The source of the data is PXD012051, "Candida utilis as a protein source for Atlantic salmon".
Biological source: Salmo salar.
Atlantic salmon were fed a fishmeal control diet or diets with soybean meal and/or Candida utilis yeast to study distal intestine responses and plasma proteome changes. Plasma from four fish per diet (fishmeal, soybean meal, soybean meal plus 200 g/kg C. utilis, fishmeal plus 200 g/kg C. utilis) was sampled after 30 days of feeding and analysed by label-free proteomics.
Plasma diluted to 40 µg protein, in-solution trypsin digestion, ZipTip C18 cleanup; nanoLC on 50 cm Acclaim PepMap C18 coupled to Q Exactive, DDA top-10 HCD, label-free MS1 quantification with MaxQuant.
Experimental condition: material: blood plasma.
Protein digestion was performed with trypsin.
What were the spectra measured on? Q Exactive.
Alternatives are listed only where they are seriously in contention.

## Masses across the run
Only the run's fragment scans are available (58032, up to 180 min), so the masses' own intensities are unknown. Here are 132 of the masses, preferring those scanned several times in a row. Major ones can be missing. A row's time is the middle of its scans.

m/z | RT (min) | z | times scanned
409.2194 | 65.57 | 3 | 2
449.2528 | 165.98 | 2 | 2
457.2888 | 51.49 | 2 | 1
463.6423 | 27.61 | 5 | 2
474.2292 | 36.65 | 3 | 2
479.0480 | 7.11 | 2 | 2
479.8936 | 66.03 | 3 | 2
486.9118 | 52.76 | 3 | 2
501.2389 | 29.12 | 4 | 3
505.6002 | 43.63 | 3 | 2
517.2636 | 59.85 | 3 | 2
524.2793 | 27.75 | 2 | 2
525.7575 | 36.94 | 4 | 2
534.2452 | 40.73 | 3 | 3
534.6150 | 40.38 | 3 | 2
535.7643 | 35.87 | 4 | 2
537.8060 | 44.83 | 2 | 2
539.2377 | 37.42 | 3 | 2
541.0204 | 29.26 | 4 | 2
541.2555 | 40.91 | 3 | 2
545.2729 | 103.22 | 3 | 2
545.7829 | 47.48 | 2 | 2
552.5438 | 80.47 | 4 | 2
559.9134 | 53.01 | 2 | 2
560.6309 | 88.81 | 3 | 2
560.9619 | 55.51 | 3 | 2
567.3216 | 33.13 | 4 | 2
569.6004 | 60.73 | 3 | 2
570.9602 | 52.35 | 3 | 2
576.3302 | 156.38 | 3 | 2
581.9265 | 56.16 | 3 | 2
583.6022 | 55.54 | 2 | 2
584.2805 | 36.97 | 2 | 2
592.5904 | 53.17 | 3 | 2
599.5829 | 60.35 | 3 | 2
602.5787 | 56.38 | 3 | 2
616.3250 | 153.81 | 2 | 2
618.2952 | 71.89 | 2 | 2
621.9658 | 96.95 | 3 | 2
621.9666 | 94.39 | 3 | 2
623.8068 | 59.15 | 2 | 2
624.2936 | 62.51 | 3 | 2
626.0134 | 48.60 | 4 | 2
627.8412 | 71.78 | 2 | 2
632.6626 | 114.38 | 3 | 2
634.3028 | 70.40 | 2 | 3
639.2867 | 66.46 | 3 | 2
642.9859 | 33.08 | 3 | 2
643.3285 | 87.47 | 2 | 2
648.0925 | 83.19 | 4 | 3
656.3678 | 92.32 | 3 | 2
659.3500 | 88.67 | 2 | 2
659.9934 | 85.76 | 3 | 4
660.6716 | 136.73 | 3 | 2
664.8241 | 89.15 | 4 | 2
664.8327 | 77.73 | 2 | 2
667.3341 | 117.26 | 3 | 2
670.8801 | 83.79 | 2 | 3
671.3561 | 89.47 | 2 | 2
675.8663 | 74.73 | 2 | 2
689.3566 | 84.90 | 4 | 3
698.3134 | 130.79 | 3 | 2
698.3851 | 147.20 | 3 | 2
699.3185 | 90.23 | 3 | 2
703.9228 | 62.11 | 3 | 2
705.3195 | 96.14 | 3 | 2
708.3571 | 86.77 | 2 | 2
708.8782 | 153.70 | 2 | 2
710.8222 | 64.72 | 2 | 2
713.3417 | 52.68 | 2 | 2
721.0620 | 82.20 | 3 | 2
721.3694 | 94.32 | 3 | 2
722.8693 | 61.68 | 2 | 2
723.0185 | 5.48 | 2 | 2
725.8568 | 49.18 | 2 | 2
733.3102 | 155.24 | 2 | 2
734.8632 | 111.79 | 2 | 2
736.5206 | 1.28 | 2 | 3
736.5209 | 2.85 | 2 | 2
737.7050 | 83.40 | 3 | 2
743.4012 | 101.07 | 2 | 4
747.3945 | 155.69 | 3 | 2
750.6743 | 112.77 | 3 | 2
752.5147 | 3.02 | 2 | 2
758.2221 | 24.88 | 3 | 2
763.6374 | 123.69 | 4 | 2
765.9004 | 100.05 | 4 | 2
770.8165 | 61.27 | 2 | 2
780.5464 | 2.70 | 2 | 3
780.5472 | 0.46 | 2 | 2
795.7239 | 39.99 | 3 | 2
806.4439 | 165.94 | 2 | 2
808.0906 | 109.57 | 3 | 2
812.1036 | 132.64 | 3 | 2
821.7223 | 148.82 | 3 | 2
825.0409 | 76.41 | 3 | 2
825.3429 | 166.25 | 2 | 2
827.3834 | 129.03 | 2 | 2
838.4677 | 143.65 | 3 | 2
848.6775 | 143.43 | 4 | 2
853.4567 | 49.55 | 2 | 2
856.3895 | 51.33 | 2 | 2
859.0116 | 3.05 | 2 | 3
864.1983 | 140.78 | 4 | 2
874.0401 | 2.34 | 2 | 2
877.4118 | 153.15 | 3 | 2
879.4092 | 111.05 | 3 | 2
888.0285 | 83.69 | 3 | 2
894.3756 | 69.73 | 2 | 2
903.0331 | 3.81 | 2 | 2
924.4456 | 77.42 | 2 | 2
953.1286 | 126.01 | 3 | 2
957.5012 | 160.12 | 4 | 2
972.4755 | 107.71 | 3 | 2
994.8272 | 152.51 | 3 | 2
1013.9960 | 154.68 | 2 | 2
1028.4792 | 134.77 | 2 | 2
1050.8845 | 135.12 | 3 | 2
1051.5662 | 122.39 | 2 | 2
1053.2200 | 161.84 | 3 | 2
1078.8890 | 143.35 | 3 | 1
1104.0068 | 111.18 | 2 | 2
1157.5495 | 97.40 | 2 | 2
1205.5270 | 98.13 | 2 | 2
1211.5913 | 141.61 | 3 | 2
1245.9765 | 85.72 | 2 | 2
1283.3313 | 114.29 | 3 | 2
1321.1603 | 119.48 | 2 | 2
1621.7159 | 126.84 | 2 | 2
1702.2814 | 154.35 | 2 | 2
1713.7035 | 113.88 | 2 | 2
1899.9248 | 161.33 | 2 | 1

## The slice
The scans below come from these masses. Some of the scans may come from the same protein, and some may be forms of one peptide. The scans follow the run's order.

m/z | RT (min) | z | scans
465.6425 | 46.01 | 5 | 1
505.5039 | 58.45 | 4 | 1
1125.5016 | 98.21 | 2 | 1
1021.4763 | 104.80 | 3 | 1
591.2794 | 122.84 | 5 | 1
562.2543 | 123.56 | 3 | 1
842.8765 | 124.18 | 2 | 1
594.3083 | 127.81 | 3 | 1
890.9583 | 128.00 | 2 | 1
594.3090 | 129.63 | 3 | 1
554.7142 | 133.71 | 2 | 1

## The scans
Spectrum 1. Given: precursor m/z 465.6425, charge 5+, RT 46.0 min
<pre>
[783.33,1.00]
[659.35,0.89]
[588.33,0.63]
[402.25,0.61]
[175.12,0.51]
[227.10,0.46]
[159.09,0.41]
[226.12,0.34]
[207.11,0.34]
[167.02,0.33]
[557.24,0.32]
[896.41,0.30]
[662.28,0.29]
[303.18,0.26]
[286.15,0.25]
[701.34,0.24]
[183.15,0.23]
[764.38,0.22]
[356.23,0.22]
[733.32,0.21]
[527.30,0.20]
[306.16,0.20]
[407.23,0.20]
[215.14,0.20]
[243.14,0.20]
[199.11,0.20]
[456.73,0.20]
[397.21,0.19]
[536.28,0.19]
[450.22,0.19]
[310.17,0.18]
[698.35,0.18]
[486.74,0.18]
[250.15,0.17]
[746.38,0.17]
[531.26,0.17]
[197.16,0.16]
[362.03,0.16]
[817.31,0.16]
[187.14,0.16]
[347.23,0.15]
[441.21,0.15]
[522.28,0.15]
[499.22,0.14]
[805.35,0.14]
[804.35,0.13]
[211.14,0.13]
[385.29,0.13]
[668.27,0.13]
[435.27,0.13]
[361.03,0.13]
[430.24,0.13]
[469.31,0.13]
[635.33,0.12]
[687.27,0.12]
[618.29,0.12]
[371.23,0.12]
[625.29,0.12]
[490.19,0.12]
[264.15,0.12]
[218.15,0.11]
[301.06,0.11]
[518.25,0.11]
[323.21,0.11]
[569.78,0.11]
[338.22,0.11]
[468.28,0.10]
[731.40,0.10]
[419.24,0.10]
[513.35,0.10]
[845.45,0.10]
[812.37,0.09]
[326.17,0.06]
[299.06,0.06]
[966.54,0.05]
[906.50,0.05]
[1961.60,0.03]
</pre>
Interpreted peaks:
310.17	y2 +YK
397.21	y3 +S
199.11	y3++
557.24	y4 +C[Carbamidomethyl]
783.33	y6 +PE
896.41	y7 +L
569.78	y9++ +NK
371.23	b3 +KIE
531.26	b4 +C[Carbamidomethyl]
618.29	b5 +S
746.38	b6 +K
486.74	b8++ +PE
536.28	b9++ +V
668.27	y5-H2O
326.17	internal PEV
356.23	internal LNK
468.28	internal KLPE
469.31	internal LNKL
490.19	internal IEC[Carbamidomethyl]S
Assignment: KIEC[Carbamidomethyl]SKPEVLNKLPEC[Carbamidomethyl]SYK at M+2 (0.98)

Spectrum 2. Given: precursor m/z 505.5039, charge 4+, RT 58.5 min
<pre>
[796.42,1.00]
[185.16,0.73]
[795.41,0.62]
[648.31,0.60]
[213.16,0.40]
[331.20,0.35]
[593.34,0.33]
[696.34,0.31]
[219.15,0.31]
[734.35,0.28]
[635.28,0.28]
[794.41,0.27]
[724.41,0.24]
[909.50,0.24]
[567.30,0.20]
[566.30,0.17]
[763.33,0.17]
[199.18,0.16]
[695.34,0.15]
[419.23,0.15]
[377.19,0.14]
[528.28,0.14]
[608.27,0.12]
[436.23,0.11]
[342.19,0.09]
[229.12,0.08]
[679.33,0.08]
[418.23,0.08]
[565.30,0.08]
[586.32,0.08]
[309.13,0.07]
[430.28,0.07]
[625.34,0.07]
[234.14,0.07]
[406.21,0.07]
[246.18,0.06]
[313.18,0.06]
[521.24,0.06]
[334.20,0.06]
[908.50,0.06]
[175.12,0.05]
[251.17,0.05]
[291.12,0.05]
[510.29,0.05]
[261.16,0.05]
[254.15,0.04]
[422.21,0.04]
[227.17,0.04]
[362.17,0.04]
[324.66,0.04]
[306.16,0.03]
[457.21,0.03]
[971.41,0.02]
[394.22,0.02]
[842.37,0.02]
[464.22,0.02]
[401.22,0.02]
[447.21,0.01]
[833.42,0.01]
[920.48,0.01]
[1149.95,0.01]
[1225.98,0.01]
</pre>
Interpreted peaks:
246.18	y2 +VK
406.21	y3 +C[Carbamidomethyl]
521.24	y4 +D
608.27	y5 +S
842.37	y7 +YA
971.41	y8 +E
309.13	b3 +GNH
422.21	b4 +L
291.12	b3-H2O
394.22	a4
Assignment: GNHLIGNTIKEYASDC[Carbamidomethyl]VK (0.99)

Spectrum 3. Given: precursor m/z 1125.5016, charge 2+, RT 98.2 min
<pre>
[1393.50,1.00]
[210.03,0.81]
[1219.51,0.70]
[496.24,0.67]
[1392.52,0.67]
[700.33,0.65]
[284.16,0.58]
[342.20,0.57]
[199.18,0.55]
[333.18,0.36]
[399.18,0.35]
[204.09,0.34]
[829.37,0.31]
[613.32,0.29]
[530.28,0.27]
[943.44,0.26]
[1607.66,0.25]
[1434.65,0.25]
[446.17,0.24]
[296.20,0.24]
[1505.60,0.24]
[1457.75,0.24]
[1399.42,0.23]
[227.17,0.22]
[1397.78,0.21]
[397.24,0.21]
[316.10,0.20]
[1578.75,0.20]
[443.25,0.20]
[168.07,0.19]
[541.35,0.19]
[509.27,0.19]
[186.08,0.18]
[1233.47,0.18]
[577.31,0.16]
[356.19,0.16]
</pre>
Interpreted peaks:
333.18	y3 +GEK
496.24	y4 +Y
700.33	y6 +GF
829.37	y7 +E
1233.47	y10 +EC[Carbamidomethyl]N[Deamidated]
1393.50	y11 +C[Carbamidomethyl]
1607.66	y13 +TI
227.17	b2 +IL
342.20	b3 +D
443.25	b4 +T
530.28	b5 +S
199.18	a2
Assignment: ILDTSLTIC[Carbamidomethyl]EC[Carbamidomethyl]N[Deamidated]EGFYGEK (0.95)

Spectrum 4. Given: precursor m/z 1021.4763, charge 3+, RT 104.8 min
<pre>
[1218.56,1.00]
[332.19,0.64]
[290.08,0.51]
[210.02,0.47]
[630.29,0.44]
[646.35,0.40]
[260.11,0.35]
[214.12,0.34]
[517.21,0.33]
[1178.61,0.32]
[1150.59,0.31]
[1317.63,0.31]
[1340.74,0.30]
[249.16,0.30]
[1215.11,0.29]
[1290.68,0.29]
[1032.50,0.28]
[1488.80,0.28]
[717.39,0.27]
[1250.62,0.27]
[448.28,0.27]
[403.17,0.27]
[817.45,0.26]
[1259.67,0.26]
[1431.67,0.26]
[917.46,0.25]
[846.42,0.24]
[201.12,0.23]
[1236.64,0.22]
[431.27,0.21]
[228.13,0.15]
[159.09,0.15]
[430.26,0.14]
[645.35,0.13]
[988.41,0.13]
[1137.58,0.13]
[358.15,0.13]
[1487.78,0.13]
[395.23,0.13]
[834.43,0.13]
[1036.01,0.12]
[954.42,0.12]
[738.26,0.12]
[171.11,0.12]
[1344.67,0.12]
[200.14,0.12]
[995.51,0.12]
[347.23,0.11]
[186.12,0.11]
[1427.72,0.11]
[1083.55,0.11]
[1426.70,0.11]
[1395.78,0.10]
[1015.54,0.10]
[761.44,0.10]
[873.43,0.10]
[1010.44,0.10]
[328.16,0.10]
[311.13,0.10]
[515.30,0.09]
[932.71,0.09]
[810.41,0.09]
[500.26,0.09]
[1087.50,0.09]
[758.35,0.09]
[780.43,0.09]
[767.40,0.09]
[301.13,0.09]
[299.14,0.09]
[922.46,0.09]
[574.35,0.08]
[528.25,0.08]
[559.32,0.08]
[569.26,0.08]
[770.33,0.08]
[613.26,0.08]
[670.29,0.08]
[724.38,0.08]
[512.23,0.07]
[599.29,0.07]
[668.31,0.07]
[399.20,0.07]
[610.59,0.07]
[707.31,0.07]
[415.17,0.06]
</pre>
Interpreted peaks:
332.19	y4
431.27	y5 +V
559.32	y6 +Q
646.35	y7 +S
717.39	y8 +A
846.42	y9 +E
917.46	y10 +A
1032.50	y11 +D
1218.56	y13 +GE
1317.63	y14 +V
1431.67	y15 +N
290.08	b2 +C[Carbamidomethyl]E
403.17	b3 +I
517.21	b4 +N
630.29	b5 +I
758.35	b6 +Q
988.41	b8 +DD
186.12	y2-H2O
613.26	b5-NH3
228.13	internal VAG
328.16	internal NVN
Assignment: C[Carbamidomethyl]EINIQDDVMTVNVNVGEDAEASQVAGGK (0.99)

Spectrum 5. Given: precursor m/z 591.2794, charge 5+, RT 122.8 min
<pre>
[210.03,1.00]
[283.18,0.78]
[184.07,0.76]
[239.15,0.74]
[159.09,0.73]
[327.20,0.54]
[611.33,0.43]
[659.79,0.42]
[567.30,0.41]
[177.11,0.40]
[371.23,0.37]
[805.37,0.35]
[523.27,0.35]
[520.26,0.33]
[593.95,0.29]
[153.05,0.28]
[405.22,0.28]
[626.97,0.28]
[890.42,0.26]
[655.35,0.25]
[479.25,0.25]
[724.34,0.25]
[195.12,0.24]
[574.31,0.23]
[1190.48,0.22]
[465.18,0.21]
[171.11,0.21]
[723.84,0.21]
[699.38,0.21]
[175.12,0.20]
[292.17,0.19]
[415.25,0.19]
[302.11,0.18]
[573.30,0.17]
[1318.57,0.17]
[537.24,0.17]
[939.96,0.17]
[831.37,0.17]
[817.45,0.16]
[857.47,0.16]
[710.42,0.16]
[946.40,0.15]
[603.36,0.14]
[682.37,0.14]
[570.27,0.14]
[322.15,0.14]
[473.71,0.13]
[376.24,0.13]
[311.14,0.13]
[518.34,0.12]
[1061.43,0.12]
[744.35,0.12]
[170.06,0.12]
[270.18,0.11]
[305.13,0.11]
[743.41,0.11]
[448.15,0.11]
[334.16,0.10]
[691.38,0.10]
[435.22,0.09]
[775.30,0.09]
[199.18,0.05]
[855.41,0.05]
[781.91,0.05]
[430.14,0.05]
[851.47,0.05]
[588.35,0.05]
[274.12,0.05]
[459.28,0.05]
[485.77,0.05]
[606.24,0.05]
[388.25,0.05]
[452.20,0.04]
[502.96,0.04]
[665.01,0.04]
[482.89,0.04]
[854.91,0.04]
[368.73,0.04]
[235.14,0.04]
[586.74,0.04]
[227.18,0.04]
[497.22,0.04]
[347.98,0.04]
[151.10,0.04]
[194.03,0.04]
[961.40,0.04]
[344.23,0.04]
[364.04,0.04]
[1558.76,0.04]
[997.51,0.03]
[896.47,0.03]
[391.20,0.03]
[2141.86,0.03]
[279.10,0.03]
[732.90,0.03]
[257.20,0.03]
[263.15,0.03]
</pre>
Interpreted peaks:
175.12	y1 +R
405.22	y3 +MV
520.26	y4 +D
744.35	y6 +SH
831.37	y7 +S
946.40	y8 +D
473.71	y8++
1061.43	y9 +D
1190.48	y10 +E
1318.57	y11 +K
659.79	y11++
723.84	y12++ +K
482.89	y12+++
805.37	y13++ +Y
537.24	y13+++
854.91	y14++ +V
570.27	y14+++
890.42	y15++ +A
593.95	y15+++
939.96	y16++ +V
626.97	y16+++
311.14	b2 +YF
497.22	b3 +W
775.30	b5 +YD
961.40	b6 +W
586.74	y10-H2O++
270.18	internal VAV
465.18	internal WYD
159.09	immonium W
724.34	y12++ M+1
855.41	y14++ M+1
Assignment: YFWYDWIVAVYKKEDDSSHDMVR (0.99)

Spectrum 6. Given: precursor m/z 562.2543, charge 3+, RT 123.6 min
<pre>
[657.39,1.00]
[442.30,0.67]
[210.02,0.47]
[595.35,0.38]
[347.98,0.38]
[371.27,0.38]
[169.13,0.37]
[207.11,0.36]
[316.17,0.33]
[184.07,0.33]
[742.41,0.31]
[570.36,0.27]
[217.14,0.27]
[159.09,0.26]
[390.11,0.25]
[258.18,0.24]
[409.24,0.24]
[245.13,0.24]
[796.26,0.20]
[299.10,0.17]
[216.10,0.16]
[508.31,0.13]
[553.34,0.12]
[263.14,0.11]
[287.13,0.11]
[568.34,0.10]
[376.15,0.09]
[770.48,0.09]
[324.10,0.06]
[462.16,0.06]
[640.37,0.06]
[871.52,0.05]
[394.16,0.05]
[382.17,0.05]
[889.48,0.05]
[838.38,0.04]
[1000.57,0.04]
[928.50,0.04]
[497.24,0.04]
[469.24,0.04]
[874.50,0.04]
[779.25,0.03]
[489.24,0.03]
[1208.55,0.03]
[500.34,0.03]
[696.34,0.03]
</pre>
Interpreted peaks:
409.24	y3 +YVK
508.31	y4 +V
595.35	y5 +S
742.41	y6 +F
889.48	y7 +F
390.11	b3 +NDC[Carbamidomethyl]
796.26	b6 +YWG
928.50	y8-H2O
779.25	b6-NH3
382.17	internal FFS
497.24	internal FSVY
159.09	immonium W
Assignment: NDC[Carbamidomethyl]YWGFFSVYVK (0.99)

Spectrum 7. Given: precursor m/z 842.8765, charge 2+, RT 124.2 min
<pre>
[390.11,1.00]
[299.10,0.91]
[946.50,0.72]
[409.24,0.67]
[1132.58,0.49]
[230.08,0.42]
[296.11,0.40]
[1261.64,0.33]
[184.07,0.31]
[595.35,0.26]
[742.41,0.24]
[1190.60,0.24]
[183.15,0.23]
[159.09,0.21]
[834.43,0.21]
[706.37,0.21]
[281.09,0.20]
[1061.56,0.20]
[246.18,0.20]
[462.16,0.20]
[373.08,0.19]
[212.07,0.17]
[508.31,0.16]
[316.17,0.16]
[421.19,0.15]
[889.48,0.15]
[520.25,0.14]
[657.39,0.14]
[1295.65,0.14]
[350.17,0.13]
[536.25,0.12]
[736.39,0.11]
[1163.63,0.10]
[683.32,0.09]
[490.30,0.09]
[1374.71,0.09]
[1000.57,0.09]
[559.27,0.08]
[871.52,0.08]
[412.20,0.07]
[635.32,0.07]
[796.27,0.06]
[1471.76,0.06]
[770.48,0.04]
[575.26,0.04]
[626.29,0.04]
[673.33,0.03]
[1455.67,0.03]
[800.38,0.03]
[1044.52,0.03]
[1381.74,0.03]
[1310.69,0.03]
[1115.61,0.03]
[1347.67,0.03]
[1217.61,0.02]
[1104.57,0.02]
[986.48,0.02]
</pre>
The same neutral mass as scan 6, at another charge. The peaks in common include that scan's b3, b6, y3, y4, y5, y6 and y7.
Interpreted peaks:
246.18	y2 +VK
409.24	y3 +Y
508.31	y4 +V
595.35	y5 +S
742.41	y6 +F
889.48	y7 +F
946.50	y8 +G
1132.58	y9 +W
1295.65	y10 +Y
1455.67	y11 +C[Carbamidomethyl]
230.08	b2 +ND
390.11	b3 +C[Carbamidomethyl]
796.27	b6 +YWG
490.30	y4-H2O
212.07	b2-H2O
373.08	b3-NH3
350.17	internal SVY
159.09	immonium W
Assignment: NDC[Carbamidomethyl]YWGFFSVYVK (0.99)

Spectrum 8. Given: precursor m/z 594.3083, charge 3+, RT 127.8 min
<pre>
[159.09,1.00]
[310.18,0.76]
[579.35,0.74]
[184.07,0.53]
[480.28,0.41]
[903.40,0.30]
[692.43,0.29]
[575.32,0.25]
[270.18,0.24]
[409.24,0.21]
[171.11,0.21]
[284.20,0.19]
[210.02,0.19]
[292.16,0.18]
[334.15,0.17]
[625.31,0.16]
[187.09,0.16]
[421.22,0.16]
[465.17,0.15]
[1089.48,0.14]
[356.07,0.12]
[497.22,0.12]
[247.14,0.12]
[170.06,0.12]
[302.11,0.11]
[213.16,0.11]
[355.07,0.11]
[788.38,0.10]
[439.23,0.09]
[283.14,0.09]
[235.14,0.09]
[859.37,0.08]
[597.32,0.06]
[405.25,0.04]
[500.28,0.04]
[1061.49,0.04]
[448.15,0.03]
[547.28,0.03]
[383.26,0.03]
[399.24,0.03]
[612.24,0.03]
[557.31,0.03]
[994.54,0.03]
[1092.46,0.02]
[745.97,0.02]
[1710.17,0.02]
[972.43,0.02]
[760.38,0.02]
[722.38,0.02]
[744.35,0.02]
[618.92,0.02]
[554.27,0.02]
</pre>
Interpreted peaks:
310.18	y2 +YK
409.24	y3 +V
480.28	y4 +A
579.35	y5 +V
692.43	y6 +I
292.16	b2 +KY
439.23	b3 +F
625.31	b4 +W
788.38	b5 +Y
903.40	b6 +D
1089.48	b7 +W
421.22	b3-H2O
597.32	a4
760.38	a5
1061.49	a7
171.11	internal VA
213.16	internal IV
270.18	internal VAV
284.20	internal IVA
302.11	internal DW
334.15	internal FW
383.26	internal IVAV
399.24	internal WIV
465.17	internal WYD
497.22	internal YFW
612.24	internal FWYD
159.09	immonium W
Assignment: KYFWYDWIVAVYK (0.99)

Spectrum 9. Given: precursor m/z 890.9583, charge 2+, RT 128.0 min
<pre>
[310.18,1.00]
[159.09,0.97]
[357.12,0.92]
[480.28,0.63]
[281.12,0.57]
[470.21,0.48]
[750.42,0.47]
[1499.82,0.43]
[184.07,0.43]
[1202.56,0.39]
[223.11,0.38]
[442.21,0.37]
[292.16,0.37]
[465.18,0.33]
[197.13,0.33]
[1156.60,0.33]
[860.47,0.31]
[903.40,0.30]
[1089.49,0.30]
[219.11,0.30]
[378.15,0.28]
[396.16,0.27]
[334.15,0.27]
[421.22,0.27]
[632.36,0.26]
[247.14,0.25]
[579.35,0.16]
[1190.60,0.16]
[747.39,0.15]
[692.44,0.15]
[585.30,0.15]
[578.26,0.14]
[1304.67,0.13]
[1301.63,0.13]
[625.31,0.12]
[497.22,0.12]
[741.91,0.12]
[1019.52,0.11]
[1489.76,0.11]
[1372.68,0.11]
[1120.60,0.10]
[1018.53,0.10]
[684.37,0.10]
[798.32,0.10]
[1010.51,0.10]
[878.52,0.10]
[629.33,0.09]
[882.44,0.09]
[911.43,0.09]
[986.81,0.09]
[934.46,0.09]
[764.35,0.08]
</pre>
The same neutral mass as scan 8, in a different charge state and at about the same time. Recurring here: scan 8's b2, b4, b6, b7, y2, y4, y5 and y6.
Interpreted peaks:
310.18	y2 +YK
480.28	y4 +AV
579.35	y5 +V
692.44	y6 +I
878.52	y7 +W
1156.60	y9 +YD
1489.76	y11 +FW
292.16	b2 +KY
625.31	b4 +FW
903.40	b6 +YD
1089.49	b7 +W
1202.56	b8 +I
1301.63	b9 +V
1372.68	b10 +A
421.22	b3-H2O
882.44	prec-NH3++
465.18	internal WYD
497.22	internal YFW
578.26	internal YDWI
159.09	immonium W
Assignment: KYFWYDWIVAVYK (0.99)

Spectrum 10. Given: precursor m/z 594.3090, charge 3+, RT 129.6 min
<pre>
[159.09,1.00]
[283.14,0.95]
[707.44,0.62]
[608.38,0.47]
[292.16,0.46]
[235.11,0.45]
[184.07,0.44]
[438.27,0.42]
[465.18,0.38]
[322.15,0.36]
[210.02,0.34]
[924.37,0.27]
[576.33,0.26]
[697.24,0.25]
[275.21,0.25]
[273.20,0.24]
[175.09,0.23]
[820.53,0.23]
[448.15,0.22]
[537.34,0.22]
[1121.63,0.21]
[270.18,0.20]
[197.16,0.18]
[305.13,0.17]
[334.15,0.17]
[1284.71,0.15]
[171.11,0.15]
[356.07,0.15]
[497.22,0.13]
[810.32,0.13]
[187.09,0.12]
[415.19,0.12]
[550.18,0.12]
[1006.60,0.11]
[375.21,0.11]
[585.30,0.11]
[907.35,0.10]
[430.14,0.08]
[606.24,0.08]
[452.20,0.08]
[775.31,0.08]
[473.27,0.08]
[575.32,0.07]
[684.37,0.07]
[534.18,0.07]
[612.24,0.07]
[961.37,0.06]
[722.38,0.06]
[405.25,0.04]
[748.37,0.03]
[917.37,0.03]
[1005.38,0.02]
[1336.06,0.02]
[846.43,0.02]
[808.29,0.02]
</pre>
Interpreted peaks:
275.21	y2 +KK
438.27	y3 +Y
537.34	y4 +V
608.38	y5 +A
707.44	y6 +V
820.53	y7 +I
1006.60	y8 +W
1121.63	y9 +D
1284.71	y10 +Y
497.22	b3 +YFW
775.31	b5 +YD
961.37	b6 +W
283.14	a2
171.11	internal VA
270.18	internal VAV
292.16	internal YK
415.19	internal DWI
465.18	internal WYD
612.24	internal FWYD
159.09	immonium W
Assignment: YFWYDWIVAVYKK (0.99)

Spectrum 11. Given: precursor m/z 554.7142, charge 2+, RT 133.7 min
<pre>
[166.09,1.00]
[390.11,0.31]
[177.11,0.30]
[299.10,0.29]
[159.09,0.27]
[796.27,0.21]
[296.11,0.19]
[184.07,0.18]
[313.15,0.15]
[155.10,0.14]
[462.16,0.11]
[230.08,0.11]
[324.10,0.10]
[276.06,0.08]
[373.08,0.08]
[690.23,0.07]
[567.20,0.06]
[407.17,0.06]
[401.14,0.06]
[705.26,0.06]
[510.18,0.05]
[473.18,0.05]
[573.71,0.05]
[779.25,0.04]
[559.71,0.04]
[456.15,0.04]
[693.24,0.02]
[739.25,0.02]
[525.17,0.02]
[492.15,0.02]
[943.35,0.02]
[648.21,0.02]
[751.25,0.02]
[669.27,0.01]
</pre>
Compared with scan 7, the neutral mass is about 576.32 Da lighter. Shared peaks include that scan's b2, b3 and b6. Moved by the same mass: scan 7's y6 to 166.09 (y1 here), y7 to 313.15 (y2 here).
Interpreted peaks:
166.09	y1 +F
313.15	y2 +F
230.08	b2 +ND
390.11	b3 +C[Carbamidomethyl]
739.25	b5 +YW
796.27	b6 +G
943.35	b7 +F
373.08	b3-NH3
779.25	b6-NH3
276.06	internal DC[Carbamidomethyl]
296.11	internal C[Carbamidomethyl]Y-CO
324.10	internal C[Carbamidomethyl]Y
407.17	internal YWG
510.18	internal C[Carbamidomethyl]YW
567.20	internal C[Carbamidomethyl]YWG
159.09	immonium W
Assignment: NDC[Carbamidomethyl]YWGFF (0.98)

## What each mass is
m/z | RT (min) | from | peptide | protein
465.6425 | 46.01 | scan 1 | KIEC[Carbamidomethyl]SKPEVLNKLPEC[Carbamidomethyl]SYK at M+2 | EGF-like domain-containing protein (A0A1S3S0Q1)
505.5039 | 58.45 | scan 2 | GNHLIGNTIKEYASDC[Carbamidomethyl]VK | EGF-like domain-containing protein (A0A1S3S0Q1)
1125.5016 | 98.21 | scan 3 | ILDTSLTIC[Carbamidomethyl]EC[Carbamidomethyl]N[Deamidated]EGFYGEK | EGF-like domain-containing protein (A0A1S3S0Q1)
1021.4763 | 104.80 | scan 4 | C[Carbamidomethyl]EINIQDDVMTVNVNVGEDAEASQVAGGK | EGF-like domain-containing protein (A0A1S3S0Q1)
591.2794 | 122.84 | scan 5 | YFWYDWIVAVYKKEDDSSHDMVR | EGF-like domain-containing protein (A0A1S3S0Q1)
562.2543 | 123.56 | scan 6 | NDC[Carbamidomethyl]YWGFFSVYVK | EGF-like domain-containing protein (A0A1S3S0Q1)
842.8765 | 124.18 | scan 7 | NDC[Carbamidomethyl]YWGFFSVYVK | EGF-like domain-containing protein (A0A1S3S0Q1)
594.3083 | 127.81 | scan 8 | KYFWYDWIVAVYK | EGF-like domain-containing protein (A0A1S3S0Q1)
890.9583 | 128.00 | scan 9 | KYFWYDWIVAVYK | EGF-like domain-containing protein (A0A1S3S0Q1)
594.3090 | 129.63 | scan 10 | YFWYDWIVAVYKK | EGF-like domain-containing protein (A0A1S3S0Q1)
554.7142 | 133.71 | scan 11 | NDC[Carbamidomethyl]YWGFF | EGF-like domain-containing protein (A0A1S3S0Q1)

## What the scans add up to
- Scans 1, 2, 3, 4, 5, 6, 7, 8, 9, 10 and 11: 9 peptides of EGF-like domain-containing protein (LOC106606371, A0A1S3S0Q1). These scans cover residues 310-333, 352-388, 426-438 and 463-510 of its 512 residues.